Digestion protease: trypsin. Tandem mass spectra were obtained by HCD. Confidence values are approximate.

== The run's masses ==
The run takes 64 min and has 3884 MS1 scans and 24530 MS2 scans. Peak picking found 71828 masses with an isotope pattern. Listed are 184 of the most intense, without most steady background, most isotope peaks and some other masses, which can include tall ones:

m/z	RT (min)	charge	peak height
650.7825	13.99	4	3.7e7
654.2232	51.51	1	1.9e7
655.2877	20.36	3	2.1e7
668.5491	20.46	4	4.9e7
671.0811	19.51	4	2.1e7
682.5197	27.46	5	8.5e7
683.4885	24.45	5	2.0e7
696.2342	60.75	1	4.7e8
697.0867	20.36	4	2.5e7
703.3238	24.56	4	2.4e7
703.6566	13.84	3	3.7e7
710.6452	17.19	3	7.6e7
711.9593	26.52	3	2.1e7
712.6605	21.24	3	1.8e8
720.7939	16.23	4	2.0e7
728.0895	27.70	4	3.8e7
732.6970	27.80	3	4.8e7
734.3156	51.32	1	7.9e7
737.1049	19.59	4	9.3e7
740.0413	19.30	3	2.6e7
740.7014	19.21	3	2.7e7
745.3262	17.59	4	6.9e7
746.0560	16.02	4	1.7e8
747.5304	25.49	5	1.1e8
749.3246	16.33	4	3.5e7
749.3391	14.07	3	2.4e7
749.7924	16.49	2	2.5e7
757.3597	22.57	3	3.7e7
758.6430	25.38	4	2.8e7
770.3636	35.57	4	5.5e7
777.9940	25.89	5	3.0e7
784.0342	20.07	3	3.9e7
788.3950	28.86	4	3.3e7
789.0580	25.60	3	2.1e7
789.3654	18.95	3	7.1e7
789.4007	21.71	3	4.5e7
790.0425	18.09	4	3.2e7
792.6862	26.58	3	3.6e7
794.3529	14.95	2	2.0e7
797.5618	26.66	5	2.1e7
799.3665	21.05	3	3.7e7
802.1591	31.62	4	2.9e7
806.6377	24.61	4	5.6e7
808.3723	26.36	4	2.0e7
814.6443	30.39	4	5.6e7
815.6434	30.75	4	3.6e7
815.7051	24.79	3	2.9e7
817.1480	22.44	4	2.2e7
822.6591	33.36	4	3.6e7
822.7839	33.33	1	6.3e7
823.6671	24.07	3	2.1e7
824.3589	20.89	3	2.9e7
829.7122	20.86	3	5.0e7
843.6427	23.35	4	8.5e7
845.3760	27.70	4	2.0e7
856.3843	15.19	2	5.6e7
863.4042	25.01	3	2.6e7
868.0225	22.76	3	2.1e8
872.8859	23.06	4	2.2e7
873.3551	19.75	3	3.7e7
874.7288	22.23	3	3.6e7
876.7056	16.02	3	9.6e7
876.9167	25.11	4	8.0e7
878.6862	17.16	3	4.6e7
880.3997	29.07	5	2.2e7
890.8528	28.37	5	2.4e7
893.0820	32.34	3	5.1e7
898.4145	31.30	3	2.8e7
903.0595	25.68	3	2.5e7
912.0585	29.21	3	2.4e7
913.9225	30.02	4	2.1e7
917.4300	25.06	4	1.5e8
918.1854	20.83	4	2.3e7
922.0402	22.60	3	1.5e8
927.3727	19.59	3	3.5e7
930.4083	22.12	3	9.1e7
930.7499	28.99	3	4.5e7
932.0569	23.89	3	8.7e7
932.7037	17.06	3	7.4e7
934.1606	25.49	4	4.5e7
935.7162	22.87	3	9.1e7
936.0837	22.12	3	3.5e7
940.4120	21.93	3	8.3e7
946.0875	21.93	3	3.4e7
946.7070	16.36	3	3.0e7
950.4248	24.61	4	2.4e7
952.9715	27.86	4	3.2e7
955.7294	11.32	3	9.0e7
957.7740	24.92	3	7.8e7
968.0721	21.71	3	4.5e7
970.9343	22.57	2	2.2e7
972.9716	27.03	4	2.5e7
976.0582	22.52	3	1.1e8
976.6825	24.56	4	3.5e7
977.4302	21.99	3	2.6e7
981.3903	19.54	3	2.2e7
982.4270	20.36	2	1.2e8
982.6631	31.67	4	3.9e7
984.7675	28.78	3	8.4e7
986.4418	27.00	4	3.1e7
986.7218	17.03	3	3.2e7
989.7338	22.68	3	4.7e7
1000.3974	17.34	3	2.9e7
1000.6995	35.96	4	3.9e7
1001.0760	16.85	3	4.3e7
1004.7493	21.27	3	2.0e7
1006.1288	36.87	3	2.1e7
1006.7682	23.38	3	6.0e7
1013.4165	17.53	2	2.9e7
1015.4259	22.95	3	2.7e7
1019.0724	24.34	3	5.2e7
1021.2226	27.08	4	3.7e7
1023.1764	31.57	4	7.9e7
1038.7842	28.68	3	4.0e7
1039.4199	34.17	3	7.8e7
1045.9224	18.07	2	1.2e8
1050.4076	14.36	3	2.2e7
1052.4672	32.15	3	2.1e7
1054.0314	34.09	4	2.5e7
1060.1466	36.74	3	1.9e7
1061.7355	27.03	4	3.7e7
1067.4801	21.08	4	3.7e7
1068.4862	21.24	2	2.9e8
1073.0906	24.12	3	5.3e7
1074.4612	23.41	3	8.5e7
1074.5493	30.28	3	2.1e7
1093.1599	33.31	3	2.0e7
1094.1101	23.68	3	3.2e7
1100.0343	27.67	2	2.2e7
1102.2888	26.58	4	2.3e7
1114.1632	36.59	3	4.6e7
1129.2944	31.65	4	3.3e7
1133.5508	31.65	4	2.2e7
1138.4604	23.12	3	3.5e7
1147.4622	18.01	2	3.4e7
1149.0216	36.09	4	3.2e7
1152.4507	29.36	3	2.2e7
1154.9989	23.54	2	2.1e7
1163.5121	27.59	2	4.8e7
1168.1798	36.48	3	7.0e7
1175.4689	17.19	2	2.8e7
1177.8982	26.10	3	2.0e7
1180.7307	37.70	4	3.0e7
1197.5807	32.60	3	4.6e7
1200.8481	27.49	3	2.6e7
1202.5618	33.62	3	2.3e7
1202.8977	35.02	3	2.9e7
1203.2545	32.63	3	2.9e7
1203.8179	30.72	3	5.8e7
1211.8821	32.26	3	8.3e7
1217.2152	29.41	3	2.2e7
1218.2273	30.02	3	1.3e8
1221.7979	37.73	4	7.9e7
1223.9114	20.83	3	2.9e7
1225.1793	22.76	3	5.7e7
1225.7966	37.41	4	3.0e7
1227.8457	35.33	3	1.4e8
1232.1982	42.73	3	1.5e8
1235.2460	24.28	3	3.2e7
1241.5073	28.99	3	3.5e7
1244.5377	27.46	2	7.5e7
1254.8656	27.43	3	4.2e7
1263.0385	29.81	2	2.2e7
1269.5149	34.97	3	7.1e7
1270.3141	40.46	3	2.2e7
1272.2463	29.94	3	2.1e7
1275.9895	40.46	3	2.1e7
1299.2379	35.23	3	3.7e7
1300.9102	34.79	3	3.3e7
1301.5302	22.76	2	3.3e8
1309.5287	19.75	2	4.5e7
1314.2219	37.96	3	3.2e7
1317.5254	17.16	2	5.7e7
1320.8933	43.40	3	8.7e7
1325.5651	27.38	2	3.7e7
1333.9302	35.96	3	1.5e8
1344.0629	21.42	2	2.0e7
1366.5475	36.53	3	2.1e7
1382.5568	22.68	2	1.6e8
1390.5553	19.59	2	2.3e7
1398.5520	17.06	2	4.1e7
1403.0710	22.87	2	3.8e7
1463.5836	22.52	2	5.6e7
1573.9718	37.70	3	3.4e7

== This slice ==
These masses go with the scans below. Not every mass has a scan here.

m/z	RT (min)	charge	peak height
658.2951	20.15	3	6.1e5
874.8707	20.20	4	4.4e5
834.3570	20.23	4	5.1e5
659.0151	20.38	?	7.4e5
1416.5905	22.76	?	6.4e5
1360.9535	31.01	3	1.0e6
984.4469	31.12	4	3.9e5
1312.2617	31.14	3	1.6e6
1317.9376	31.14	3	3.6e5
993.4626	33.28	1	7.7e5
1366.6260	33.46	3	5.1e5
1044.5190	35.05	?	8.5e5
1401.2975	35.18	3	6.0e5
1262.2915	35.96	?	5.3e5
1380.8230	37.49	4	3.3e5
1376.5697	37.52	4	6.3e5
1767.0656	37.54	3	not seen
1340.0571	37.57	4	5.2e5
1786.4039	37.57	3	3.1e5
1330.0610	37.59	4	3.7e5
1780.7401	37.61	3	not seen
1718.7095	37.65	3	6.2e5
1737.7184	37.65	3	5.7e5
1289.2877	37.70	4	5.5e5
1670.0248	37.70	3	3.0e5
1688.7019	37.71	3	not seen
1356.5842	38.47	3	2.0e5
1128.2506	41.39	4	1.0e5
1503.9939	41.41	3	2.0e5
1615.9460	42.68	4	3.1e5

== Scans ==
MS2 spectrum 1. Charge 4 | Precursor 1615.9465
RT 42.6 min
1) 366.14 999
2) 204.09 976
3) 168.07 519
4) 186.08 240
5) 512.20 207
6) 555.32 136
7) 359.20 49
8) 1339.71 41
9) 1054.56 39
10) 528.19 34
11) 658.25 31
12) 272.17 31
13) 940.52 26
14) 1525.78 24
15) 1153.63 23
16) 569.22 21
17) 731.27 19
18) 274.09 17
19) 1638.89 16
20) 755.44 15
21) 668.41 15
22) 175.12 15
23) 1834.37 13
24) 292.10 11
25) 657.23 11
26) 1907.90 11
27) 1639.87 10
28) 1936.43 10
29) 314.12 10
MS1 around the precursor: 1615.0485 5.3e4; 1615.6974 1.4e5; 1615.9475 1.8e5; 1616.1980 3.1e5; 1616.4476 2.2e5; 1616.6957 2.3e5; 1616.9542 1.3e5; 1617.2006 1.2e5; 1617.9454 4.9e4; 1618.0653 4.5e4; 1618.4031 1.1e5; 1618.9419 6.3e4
ID: no peptide assigned

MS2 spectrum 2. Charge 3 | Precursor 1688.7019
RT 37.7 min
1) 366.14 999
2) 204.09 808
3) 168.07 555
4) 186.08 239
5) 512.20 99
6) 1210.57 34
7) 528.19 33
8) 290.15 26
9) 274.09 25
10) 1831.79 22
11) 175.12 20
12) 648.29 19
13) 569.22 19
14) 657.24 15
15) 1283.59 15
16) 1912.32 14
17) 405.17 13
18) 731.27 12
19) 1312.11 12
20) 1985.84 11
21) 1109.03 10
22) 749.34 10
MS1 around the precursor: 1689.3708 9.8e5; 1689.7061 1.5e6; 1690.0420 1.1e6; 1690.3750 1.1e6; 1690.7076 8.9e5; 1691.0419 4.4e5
ID: SLGSGGSVSQLFSNFTGSVDDR with an N-glycan of about 2847 Da, composition not settled [high]
Fragment annotation: 168.07 oxonium HexNAc-2H2O, 175.12 y(1), 186.08 oxonium HexNAc-H2O, 204.09 oxonium HexNAc, 274.09 oxonium NeuAc-H2O, 290.15 y(2), 366.14 oxonium HexHexNAc, 405.17 y(3), 528.19 oxonium Hex2HexNAc, 648.29 y(6), 657.24 oxonium HexHexNAcNeuAc, 749.34 y(7), 1109.03 Y0^2, 1210.57 Y1^2, 1312.11 Y2^2

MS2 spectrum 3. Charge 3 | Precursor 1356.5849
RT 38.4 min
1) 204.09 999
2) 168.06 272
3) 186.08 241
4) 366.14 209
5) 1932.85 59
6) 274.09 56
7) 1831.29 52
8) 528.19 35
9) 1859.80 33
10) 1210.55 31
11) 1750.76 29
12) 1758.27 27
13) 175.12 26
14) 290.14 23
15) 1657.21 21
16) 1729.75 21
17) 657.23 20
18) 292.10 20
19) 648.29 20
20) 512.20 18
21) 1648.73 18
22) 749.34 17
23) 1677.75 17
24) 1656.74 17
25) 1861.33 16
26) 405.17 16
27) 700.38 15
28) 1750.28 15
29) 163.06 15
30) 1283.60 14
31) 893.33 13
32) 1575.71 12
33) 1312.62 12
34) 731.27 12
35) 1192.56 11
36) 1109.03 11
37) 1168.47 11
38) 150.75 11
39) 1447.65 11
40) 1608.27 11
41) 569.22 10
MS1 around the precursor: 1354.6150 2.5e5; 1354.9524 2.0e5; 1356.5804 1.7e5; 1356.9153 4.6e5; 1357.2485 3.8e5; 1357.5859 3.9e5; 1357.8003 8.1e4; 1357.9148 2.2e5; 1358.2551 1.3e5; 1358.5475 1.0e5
ID: SLGSGGSVSQLFSNFTGSVDDR carrying about 1851 Da of N-glycan of unsettled composition [high]
Fragment annotation: 168.06 oxonium HexNAc-2H2O, 175.12 y(1), 186.08 oxonium HexNAc-H2O, 204.09 oxonium HexNAc, 290.14 y(2), 366.14 oxonium HexHexNAc, 405.17 y(3), 512.20 oxonium HexHexNAcFuc, 528.19 oxonium Hex2HexNAc, 648.29 y(6), 749.34 y(7), 1109.03 Y0^2, 1210.55 Y1^2, 1283.60 Y1+Fuc^2

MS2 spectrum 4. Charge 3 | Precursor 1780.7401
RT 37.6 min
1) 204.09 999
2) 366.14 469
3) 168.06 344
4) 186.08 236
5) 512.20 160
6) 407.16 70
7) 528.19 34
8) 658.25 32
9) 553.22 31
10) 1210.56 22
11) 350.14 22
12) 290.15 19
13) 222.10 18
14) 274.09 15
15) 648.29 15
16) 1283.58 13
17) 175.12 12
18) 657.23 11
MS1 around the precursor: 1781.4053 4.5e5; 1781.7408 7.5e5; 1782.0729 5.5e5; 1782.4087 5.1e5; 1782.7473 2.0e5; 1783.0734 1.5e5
ID: not identified

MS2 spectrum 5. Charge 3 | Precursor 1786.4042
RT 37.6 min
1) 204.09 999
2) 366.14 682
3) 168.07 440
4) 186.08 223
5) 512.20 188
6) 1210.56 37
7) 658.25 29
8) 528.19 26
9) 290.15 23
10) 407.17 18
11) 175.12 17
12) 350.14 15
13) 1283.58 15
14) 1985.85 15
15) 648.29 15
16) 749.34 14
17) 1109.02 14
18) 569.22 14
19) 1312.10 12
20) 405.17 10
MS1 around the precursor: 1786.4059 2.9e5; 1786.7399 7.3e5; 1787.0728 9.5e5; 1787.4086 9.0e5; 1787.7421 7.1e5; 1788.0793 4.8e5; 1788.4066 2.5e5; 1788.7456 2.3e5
ID: SLGSGGSVSQLFSNFTGSVDDR with an N-glycan of about 3139 Da, composition not settled, taking the precursor as the M+1 isotope peak [high]
Fragment annotation: 168.07 oxonium HexNAc-2H2O, 175.12 y(1), 186.08 oxonium HexNAc-H2O, 204.09 oxonium HexNAc, 290.15 y(2), 366.14 oxonium HexHexNAc, 405.17 y(3), 512.20 oxonium HexHexNAcFuc, 528.19 oxonium Hex2HexNAc, 648.29 y(6), 749.34 y(7), 1109.02 Y0^2, 1210.56 Y1^2, 1283.58 Y1+Fuc^2, 1312.10 Y2^2

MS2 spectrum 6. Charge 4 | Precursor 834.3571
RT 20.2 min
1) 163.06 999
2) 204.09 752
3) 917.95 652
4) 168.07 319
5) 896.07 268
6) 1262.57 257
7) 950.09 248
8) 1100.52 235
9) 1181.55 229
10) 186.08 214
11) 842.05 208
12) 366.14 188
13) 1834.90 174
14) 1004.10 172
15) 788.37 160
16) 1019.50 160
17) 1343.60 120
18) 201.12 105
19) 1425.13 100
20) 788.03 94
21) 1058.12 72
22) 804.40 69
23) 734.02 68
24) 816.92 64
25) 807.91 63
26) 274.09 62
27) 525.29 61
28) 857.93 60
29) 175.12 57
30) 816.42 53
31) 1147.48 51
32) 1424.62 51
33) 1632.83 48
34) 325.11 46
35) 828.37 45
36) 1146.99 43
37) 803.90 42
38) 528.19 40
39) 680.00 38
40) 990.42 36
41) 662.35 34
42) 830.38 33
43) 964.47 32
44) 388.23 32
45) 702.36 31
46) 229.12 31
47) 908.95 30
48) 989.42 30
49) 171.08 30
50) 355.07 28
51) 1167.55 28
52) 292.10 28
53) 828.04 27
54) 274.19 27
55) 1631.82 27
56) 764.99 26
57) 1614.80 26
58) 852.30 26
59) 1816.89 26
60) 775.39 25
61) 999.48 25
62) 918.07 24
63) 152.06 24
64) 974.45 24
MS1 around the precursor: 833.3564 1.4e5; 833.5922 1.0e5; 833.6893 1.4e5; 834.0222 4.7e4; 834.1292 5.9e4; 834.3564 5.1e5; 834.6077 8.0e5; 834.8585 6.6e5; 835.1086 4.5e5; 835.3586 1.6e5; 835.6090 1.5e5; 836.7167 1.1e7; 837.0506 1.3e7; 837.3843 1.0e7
ID: DLGPTLANSTHHNVR, glycosylated (about 1703 Da of glycan, composition uncertain) [high]
Fragment annotation: 168.07 oxonium HexNAc-2H2O, 175.12 y(1), 186.08 oxonium HexNAc-H2O, 201.12 a(2), 204.09 oxonium HexNAc, 229.12 b(2), 274.19 y(2), 366.14 oxonium HexHexNAc, 388.23 y(3), 525.29 y(4), 528.19 oxonium Hex2HexNAc, 662.35 y(5), 680.00 Y2^3, 702.36 y(13)^2, 734.02 Y3^3, 788.03 Y4^3, 788.37 Y4^3+i, 816.42 Y0^2, 816.92 Y0^2+i, 842.05 Y5^3, 917.95 Y1^2, 964.47 y(8), 1019.50 Y2^2, 1100.52 Y3^2, 1181.55 Y4^2, 1262.57 Y5^2, 1631.82 Y0, 1632.83 Y0+i, 1834.90 Y1

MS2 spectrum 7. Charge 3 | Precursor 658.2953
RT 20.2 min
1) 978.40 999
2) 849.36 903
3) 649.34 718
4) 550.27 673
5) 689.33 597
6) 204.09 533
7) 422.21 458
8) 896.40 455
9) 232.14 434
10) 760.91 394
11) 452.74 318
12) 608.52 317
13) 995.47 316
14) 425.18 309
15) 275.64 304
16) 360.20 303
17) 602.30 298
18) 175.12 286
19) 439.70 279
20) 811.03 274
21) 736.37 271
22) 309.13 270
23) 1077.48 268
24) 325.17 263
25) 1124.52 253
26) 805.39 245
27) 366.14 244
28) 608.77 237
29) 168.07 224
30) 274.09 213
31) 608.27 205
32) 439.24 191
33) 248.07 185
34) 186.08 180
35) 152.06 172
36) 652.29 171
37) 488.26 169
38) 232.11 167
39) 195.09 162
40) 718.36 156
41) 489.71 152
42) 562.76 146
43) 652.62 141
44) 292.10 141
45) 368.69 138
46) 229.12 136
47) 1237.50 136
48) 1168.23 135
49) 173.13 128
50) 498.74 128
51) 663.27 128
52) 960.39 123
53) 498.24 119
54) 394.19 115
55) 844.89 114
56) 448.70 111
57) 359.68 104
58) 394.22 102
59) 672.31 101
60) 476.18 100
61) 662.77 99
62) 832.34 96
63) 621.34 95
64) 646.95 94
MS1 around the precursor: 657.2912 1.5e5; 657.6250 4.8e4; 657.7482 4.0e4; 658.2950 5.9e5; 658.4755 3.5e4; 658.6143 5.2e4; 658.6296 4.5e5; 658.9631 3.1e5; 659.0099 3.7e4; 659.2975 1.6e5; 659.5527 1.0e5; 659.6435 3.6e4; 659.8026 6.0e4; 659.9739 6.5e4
ID: HGNIQVSC(+57.02)VEC(+57.02)SNQQGR [very high]
Fragment annotation: 175.12 y(1), 195.09 b(2), 229.12 internal-VE, 232.14 y(2), 248.07 internal-SC(+57.02), 275.64 b(5)^2, 292.10 b(3)-NH3, 309.13 b(3), 325.17 b(6)^2, 359.68 b(7)-H2O^2, 360.20 y(3), 368.69 b(7)^2, 394.22 a(4), 422.21 b(4), 425.18 y(7)^2, 439.70 b(8)-H2O^2, 448.70 b(8)^2, 476.18 internal-SC(+57.02)VE, 488.26 y(4), 489.71 y(8)^2, 498.24 b(9)^2, 498.74 b(9)^2+i, 550.27 b(5), 562.76 b(10)^2, 602.30 y(5), 621.34 a(6), 649.34 b(6), 652.29 parent-H2O^3, 652.62 parent-NH3^3, 662.77 y(11)^2, 663.27 y(11)^2+i, 672.31 y(6)-NH3, 689.33 y(6), 718.36 b(7)-H2O, 736.37 b(7), 832.34 y(7)-NH3, 849.36 y(7), 896.40 b(8), 960.39 y(8)-H2O, 978.40 y(8), 995.47 b(9), 1077.48 y(9), 1124.52 b(10), 1237.50 y(10)

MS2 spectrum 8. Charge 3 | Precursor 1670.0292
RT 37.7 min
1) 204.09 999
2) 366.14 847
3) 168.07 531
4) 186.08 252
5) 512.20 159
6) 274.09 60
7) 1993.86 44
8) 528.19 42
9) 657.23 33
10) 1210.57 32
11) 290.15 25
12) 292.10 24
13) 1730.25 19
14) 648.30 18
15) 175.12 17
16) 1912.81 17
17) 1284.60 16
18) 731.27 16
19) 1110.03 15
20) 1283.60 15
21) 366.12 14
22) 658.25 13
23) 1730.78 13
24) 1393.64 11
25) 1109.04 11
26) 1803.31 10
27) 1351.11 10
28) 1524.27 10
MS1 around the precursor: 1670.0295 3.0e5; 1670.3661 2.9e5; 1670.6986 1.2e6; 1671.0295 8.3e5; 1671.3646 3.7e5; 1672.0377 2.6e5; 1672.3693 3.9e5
ID: unidentified

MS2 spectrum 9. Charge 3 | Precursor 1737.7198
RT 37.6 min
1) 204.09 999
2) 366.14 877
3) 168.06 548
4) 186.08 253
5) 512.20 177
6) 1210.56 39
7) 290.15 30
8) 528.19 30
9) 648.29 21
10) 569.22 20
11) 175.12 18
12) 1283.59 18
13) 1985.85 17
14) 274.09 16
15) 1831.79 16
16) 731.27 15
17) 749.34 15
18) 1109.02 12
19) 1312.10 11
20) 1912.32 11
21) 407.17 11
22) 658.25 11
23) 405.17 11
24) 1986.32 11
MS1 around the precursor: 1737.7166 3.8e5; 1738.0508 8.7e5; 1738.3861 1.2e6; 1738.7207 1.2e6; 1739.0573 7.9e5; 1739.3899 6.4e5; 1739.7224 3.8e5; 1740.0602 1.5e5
ID: SLGSGGSVSQLFSNFTGSVDDR with an N-glycan of about 2994 Da, composition not settled [high]
Fragment annotation: 168.06 oxonium HexNAc-2H2O, 175.12 y(1), 186.08 oxonium HexNAc-H2O, 204.09 oxonium HexNAc, 290.15 y(2), 366.14 oxonium HexHexNAc, 405.17 y(3), 512.20 oxonium HexHexNAcFuc, 528.19 oxonium Hex2HexNAc, 648.29 y(6), 749.34 y(7), 1109.02 Y0^2, 1210.56 Y1^2, 1283.59 Y1+Fuc^2, 1312.10 Y2^2

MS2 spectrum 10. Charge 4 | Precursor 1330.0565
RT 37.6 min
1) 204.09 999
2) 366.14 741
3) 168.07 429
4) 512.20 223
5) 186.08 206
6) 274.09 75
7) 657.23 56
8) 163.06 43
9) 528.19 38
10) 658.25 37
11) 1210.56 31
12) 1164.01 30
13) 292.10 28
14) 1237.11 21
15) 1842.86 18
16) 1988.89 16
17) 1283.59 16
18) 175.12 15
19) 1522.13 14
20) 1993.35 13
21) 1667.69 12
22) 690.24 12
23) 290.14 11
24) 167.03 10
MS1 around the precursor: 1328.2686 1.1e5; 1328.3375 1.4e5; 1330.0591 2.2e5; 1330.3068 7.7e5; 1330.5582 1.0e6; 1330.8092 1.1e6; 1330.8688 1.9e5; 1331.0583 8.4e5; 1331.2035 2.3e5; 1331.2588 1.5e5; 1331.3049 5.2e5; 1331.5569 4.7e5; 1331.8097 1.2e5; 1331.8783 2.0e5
ID: no confident match

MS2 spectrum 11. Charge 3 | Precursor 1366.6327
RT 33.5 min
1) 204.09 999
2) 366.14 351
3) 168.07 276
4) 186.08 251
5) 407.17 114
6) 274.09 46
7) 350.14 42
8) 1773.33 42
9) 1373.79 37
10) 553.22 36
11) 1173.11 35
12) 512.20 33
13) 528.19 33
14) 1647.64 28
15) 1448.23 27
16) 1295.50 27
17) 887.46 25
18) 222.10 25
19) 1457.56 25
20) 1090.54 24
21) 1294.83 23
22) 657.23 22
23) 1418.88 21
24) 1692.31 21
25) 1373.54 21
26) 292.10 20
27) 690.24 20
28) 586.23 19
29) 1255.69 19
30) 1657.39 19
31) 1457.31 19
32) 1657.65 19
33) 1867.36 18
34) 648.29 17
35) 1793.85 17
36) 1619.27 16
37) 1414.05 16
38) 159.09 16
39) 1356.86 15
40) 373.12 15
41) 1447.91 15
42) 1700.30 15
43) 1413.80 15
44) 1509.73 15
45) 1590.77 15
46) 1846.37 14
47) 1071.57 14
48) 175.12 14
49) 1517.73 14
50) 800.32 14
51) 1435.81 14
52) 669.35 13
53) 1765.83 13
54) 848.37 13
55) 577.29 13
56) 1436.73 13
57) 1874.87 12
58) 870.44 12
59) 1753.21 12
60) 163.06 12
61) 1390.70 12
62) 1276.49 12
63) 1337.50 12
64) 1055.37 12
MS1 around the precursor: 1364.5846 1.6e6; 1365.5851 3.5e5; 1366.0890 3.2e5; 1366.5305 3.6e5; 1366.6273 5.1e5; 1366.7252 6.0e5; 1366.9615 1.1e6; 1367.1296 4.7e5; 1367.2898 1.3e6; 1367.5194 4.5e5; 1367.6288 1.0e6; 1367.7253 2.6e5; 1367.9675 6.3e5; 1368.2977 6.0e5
ID: unassigned

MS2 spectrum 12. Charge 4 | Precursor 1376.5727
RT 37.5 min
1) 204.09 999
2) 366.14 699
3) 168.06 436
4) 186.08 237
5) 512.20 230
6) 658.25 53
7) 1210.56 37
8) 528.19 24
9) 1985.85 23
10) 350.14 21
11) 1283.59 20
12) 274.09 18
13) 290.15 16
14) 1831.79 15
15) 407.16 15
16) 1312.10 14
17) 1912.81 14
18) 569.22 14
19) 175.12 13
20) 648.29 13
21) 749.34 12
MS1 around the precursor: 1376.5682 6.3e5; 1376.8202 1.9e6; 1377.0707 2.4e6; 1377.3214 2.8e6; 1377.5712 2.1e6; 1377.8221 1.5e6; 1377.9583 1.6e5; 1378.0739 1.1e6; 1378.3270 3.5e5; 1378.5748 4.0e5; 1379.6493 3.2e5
ID: none found

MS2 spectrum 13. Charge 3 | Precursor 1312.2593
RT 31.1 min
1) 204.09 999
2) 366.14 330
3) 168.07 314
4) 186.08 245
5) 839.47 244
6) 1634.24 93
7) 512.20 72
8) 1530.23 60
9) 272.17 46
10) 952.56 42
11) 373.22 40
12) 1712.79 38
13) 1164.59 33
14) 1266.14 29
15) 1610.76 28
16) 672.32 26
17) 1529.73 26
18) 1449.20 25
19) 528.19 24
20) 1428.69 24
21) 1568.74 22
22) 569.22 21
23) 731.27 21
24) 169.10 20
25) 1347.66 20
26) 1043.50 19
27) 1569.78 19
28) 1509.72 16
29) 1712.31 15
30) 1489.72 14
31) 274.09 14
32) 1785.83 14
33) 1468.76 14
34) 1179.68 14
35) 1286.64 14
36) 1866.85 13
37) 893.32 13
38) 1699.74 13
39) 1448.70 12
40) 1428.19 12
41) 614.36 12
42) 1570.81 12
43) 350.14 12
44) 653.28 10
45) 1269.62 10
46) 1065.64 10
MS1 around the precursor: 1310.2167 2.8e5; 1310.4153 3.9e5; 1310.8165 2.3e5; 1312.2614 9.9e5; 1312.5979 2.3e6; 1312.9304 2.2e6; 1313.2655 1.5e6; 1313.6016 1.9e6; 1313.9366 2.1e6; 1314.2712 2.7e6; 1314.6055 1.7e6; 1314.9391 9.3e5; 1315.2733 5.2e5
ID: VIN(+1809.67)QTTC(+57.02)ENLLPQQITPR [high]
Fragment annotation: 168.07 oxonium HexNAc-2H2O, 186.08 oxonium HexNAc-H2O, 204.09 oxonium HexNAc, 272.17 y(2), 366.14 oxonium HexHexNAc, 373.22 y(3), 512.20 oxonium HexHexNAcFuc, 528.19 oxonium Hex2HexNAc, 614.36 y(5), 839.47 y(7), 952.56 y(8), 1065.64 y(9), 1164.59 Y1^2, 1179.68 y(10), 1266.14 Y2^2, 1269.62 b(11)-NH3, 1286.64 b(11), 1428.19 Y4^2, 1428.69 Y4^2+i, 1468.76 y(12)

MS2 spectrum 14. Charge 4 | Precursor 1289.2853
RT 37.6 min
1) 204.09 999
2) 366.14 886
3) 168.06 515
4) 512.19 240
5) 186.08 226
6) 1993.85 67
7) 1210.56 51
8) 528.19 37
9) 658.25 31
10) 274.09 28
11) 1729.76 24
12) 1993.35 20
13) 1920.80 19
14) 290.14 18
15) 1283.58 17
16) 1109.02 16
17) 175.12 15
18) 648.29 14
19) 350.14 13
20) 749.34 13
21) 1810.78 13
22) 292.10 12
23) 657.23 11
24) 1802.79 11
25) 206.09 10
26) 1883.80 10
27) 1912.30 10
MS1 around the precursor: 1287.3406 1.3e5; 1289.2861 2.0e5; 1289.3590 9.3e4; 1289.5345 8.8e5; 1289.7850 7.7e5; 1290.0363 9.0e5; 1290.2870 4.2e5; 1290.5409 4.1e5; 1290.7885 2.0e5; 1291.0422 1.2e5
ID: none found

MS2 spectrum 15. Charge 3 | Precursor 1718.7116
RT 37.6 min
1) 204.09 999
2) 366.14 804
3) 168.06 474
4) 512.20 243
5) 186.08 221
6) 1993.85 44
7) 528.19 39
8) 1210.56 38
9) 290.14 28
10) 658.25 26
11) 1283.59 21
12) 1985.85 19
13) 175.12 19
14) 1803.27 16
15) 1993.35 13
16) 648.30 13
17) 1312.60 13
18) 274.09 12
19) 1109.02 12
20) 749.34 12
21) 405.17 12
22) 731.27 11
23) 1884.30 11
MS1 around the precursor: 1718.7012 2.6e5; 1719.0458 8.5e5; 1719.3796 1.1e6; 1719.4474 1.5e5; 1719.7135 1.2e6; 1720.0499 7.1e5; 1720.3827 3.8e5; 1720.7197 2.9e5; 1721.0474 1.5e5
ID: SLGSGGSVSQLFSNFTGSVDDR with an N-glycan of about 2936 Da, composition not settled, taking the precursor as the M+1 isotope peak [high]
Fragment annotation: 168.06 oxonium HexNAc-2H2O, 175.12 y(1), 186.08 oxonium HexNAc-H2O, 204.09 oxonium HexNAc, 274.09 oxonium NeuAc-H2O, 290.14 y(2), 366.14 oxonium HexHexNAc, 405.17 y(3), 512.20 oxonium HexHexNAcFuc, 528.19 oxonium Hex2HexNAc, 648.30 y(6), 749.34 y(7), 1109.02 Y0^2, 1210.56 Y1^2, 1283.59 Y1+Fuc^2

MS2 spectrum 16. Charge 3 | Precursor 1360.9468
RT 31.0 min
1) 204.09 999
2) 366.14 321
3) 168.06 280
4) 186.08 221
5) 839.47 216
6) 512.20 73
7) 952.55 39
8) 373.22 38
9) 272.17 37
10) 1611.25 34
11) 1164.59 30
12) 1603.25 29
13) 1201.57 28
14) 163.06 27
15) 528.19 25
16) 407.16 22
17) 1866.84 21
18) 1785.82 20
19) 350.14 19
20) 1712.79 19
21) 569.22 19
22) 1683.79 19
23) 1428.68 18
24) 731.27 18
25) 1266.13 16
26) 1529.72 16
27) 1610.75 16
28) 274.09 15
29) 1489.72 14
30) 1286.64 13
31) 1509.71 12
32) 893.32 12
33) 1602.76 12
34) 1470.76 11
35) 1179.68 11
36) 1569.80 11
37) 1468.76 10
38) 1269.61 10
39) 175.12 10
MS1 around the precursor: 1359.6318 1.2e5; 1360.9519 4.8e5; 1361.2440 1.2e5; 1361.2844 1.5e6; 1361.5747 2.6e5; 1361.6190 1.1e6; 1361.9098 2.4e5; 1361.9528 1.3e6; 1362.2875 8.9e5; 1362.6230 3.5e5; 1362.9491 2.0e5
ID: VINQTTC(+57.02)ENLLPQQITPR plus an N-glycan near 1956 Da; its composition is open [high]
Fragment annotation: 168.06 oxonium HexNAc-2H2O, 175.12 y(1), 186.08 oxonium HexNAc-H2O, 204.09 oxonium HexNAc, 272.17 y(2), 366.14 oxonium HexHexNAc, 373.22 y(3), 512.20 oxonium HexHexNAcFuc, 528.19 oxonium Hex2HexNAc, 839.47 y(7), 952.55 y(8), 1164.59 Y1^2, 1179.68 y(10), 1266.13 Y2^2, 1269.61 b(11)-NH3, 1286.64 b(11), 1468.76 y(12), 1569.80 y(13)

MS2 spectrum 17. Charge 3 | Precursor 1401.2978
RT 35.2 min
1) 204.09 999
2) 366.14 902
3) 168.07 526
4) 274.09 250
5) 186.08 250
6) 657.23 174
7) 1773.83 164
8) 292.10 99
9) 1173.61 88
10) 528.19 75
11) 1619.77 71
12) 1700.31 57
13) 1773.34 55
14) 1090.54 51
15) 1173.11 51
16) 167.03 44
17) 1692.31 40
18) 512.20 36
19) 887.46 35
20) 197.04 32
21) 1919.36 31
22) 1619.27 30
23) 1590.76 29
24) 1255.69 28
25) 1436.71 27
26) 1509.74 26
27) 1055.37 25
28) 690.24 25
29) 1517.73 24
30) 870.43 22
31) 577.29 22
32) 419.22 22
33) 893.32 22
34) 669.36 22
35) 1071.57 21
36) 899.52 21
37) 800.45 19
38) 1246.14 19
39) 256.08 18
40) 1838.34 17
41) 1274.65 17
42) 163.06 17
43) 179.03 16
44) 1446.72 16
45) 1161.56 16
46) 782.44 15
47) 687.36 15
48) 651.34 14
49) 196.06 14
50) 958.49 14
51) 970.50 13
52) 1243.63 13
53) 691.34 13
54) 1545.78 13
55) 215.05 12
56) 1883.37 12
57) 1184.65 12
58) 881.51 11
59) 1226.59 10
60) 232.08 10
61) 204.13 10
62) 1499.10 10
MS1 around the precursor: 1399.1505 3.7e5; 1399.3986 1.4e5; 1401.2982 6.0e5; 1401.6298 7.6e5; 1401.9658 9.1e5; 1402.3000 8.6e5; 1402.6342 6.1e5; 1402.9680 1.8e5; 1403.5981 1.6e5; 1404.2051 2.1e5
ID: SLTQGSLIVGDLAPVN(+2059.73)GTSQGK [high]
Fragment annotation: 168.07 oxonium HexNAc-2H2O, 186.08 oxonium HexNAc-H2O, 204.09 oxonium HexNAc, 204.13 y(2), 274.09 oxonium NeuAc-H2O, 292.10 oxonium NeuAc, 366.14 oxonium HexHexNAc, 419.22 y(4), 512.20 oxonium HexHexNAcFuc, 528.19 oxonium Hex2HexNAc, 577.29 y(6), 657.23 oxonium HexHexNAcNeuAc, 669.36 b(7)-H2O, 687.36 b(7), 691.34 y(7), 782.44 b(8)-H2O, 800.45 b(8), 870.43 y(9)-NH3, 881.51 b(9)-H2O, 887.46 y(9), 899.52 b(9), 958.49 y(10), 1071.57 b(11), 1173.11 Y1^2, 1173.61 Y1^2+i, 1184.65 b(12), 1226.59 y(13)-NH3, 1243.63 y(13), 1246.14 Y1+Fuc^2, 1255.69 b(13), 1274.65 Y2^2, 1436.71 Y4^2, 1517.73 Y5^2

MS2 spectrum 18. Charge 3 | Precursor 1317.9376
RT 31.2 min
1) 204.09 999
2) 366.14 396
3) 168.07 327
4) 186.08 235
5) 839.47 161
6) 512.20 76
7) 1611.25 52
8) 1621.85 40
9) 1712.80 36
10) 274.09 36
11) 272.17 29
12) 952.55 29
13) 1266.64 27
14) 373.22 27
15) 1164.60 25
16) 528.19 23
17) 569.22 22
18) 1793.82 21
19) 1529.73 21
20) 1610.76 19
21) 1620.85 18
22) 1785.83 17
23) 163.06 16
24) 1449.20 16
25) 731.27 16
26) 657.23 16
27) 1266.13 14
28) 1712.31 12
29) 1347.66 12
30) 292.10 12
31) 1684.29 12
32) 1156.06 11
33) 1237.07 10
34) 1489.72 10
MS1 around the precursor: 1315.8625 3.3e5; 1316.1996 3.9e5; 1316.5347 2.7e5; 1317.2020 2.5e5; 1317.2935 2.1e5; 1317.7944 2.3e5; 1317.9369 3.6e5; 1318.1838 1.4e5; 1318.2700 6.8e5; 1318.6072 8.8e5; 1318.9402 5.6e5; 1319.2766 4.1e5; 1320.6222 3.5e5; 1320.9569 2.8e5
ID: VINQTTC(+57.02)ENLLPQQITPR with an N-glycan of about 1826 Da, composition not settled, taking the precursor as the M+1 isotope peak [high]
Fragment annotation: 168.07 oxonium HexNAc-2H2O, 186.08 oxonium HexNAc-H2O, 204.09 oxonium HexNAc, 272.17 y(2), 366.14 oxonium HexHexNAc, 373.22 y(3), 528.19 oxonium Hex2HexNAc, 839.47 y(7), 952.55 y(8), 1164.60 Y1^2, 1266.13 Y2^2, 1266.64 Y2^2+i

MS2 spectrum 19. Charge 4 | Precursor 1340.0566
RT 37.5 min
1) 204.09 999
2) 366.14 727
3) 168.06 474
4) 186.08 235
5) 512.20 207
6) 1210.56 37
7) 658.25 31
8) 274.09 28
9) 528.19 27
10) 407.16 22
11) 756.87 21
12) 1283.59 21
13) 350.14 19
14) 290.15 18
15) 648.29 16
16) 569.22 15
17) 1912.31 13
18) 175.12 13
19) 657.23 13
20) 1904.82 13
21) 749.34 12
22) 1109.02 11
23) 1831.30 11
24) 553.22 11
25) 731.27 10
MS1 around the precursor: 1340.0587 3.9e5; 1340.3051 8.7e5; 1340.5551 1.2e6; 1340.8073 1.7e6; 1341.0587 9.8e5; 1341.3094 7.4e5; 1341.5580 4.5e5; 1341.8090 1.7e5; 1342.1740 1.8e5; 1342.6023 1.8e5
ID: none found

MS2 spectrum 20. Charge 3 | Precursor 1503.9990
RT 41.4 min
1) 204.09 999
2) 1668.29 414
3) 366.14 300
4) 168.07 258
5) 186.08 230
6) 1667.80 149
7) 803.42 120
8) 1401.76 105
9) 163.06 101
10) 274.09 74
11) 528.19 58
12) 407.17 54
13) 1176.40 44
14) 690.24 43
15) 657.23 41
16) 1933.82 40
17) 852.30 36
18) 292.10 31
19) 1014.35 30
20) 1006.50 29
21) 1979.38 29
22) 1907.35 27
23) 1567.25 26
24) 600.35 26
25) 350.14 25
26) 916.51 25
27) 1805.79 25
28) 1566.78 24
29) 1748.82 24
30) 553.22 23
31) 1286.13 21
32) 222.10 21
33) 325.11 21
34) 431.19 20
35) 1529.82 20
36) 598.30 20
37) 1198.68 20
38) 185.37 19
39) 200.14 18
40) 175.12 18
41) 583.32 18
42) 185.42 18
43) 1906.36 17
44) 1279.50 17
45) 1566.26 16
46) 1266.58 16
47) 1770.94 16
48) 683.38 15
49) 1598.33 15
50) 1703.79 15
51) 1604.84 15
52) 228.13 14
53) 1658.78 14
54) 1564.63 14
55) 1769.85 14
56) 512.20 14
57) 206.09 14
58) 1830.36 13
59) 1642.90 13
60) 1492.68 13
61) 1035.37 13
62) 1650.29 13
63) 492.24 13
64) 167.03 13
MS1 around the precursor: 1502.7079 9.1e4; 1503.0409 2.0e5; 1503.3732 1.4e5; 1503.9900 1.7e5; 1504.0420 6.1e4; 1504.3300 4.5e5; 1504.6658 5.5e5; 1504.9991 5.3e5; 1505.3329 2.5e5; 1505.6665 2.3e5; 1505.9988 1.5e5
ID: NIDC(+57.02)MSGPC(+57.02)PFGEVQLQPSTSLLPTLNR plus an N-glycan near 1378 Da; its composition is open [high]
Fragment annotation: 168.07 oxonium HexNAc-2H2O, 175.12 y(1), 186.08 oxonium HexNAc-H2O, 200.14 a(2), 204.09 oxonium HexNAc, 228.13 b(2), 366.14 oxonium HexHexNAc, 431.19 internal-PFGE, 528.19 oxonium Hex2HexNAc, 583.32 y(5)-NH3, 600.35 y(5), 1035.37 b(9), 1198.68 y(11), 1279.50 b(11), 1564.63 b(14), 1566.26 Y0^2, 1667.80 Y1^2, 1668.29 Y1^2+i, 1933.82 b(17)

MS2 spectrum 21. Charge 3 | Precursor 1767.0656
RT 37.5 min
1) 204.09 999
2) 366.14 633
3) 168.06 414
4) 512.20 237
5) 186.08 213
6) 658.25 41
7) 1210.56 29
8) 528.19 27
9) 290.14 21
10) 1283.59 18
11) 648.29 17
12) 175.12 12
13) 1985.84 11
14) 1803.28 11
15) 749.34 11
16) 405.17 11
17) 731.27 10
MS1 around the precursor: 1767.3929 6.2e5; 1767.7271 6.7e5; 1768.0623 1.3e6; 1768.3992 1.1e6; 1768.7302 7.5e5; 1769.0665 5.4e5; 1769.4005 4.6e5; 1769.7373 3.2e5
ID: SLGSGGSVSQLFSNFTGSVDDR with an N-glycan of about 3082 Da, composition not settled [high]
Fragment annotation: 168.06 oxonium HexNAc-2H2O, 175.12 y(1), 186.08 oxonium HexNAc-H2O, 204.09 oxonium HexNAc, 290.14 y(2), 366.14 oxonium HexHexNAc, 405.17 y(3), 512.20 oxonium HexHexNAcFuc, 528.19 oxonium Hex2HexNAc, 648.29 y(6), 749.34 y(7), 1210.56 Y1^2, 1283.59 Y1+Fuc^2

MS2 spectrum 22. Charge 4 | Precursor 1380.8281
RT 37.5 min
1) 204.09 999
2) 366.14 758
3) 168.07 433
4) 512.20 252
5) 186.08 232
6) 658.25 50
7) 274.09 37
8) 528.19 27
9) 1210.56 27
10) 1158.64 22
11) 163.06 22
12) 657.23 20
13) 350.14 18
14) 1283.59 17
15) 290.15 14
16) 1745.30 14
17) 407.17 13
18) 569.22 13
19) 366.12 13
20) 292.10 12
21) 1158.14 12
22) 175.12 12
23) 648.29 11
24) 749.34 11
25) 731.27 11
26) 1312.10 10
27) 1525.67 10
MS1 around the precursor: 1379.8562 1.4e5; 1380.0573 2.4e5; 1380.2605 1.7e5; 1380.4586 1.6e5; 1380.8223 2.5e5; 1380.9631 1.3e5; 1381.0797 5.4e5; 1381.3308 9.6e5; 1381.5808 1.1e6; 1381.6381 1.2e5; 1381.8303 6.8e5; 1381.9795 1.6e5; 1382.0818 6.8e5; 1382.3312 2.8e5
ID: no confident match

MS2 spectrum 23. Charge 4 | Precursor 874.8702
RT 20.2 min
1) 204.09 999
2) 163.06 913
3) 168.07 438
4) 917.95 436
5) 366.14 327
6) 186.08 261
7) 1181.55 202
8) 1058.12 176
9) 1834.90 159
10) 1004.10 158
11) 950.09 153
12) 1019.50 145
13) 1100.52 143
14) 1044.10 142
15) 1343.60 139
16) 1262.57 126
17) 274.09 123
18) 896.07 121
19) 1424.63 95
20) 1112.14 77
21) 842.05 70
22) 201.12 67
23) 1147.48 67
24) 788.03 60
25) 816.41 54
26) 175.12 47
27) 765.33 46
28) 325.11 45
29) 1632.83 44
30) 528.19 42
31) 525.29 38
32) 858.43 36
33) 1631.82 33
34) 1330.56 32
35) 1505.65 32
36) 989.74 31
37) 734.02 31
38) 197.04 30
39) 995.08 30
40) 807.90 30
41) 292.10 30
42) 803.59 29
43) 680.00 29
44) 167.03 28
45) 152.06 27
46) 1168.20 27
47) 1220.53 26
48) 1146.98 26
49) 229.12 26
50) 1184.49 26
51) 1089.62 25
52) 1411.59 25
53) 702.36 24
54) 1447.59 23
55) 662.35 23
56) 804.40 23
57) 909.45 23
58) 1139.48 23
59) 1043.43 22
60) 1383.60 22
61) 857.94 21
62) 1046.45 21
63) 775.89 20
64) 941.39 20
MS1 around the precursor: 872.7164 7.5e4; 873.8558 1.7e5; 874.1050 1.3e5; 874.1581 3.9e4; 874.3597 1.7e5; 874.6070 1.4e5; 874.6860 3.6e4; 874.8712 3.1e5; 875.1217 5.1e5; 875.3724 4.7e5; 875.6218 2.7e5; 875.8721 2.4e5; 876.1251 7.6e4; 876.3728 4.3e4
ID: DLGPTLANSTHHNVR, glycosylated (about 1865 Da of glycan, composition uncertain) [high]
Fragment annotation: 168.07 oxonium HexNAc-2H2O, 175.12 y(1), 186.08 oxonium HexNAc-H2O, 201.12 a(2), 204.09 oxonium HexNAc, 229.12 b(2), 366.14 oxonium HexHexNAc, 525.29 y(4), 528.19 oxonium Hex2HexNAc, 662.35 y(5), 680.00 Y2^3, 702.36 y(13)^2, 734.02 Y3^3, 788.03 Y4^3, 816.41 Y0^2, 842.05 Y5^3, 917.95 Y1^2, 1019.50 Y2^2, 1100.52 Y3^2, 1181.55 Y4^2, 1262.57 Y5^2, 1631.82 Y0, 1632.83 Y0+i, 1834.90 Y1

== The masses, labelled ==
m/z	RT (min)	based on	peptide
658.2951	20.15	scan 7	HGNIQVSC(+57.02)VEC(+57.02)SNQQGR
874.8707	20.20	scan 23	DLGPTLANSTHHNVR plus an N-glycan near 1865 Da; its composition is open
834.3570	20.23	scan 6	DLGPTLANSTHHNVR plus an N-glycan near 1703 Da; its composition is open
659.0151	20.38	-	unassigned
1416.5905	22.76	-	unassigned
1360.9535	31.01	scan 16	VINQTTC(+57.02)ENLLPQQITPR, glycosylated (about 1956 Da of glycan, composition uncertain)
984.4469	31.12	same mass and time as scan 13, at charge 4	VIN(+1809.67)QTTC(+57.02)ENLLPQQITPR
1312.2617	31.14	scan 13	VIN(+1809.67)QTTC(+57.02)ENLLPQQITPR
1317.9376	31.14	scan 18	VINQTTC(+57.02)ENLLPQQITPR with an N-glycan of about 1826 Da, composition not settled, taking the precursor as the M+1 isotope peak
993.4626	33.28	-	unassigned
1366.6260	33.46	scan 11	unassigned
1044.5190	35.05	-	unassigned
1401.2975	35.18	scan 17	SLTQGSLIVGDLAPVN(+2059.73)GTSQGK
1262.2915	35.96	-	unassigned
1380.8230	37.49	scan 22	unassigned
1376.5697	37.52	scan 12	unassigned
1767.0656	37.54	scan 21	SLGSGGSVSQLFSNFTGSVDDR, glycosylated (about 3082 Da of glycan, composition uncertain)
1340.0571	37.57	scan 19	unassigned
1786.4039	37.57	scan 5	SLGSGGSVSQLFSNFTGSVDDR, glycosylated (about 3139 Da of glycan, composition uncertain), taking the precursor as the M+1 isotope peak
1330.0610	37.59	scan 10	unassigned
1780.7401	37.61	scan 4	unassigned
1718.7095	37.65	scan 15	SLGSGGSVSQLFSNFTGSVDDR, glycosylated (about 2936 Da of glycan, composition uncertain), taking the precursor as the M+1 isotope peak
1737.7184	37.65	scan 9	SLGSGGSVSQLFSNFTGSVDDR plus an N-glycan near 2994 Da; its composition is open
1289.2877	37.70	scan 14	unassigned
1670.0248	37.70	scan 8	unassigned
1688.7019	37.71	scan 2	SLGSGGSVSQLFSNFTGSVDDR with an N-glycan of about 2847 Da, composition not settled
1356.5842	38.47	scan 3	SLGSGGSVSQLFSNFTGSVDDR carrying about 1851 Da of N-glycan of unsettled composition
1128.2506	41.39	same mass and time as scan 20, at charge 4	NIDC(+57.02)MSGPC(+57.02)PFGEVQLQPSTSLLPTLNR, glycosylated (about 1378 Da of glycan, composition uncertain)
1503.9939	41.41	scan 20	NIDC(+57.02)MSGPC(+57.02)PFGEVQLQPSTSLLPTLNR plus an N-glycan near 1378 Da; its composition is open
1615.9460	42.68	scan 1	unassigned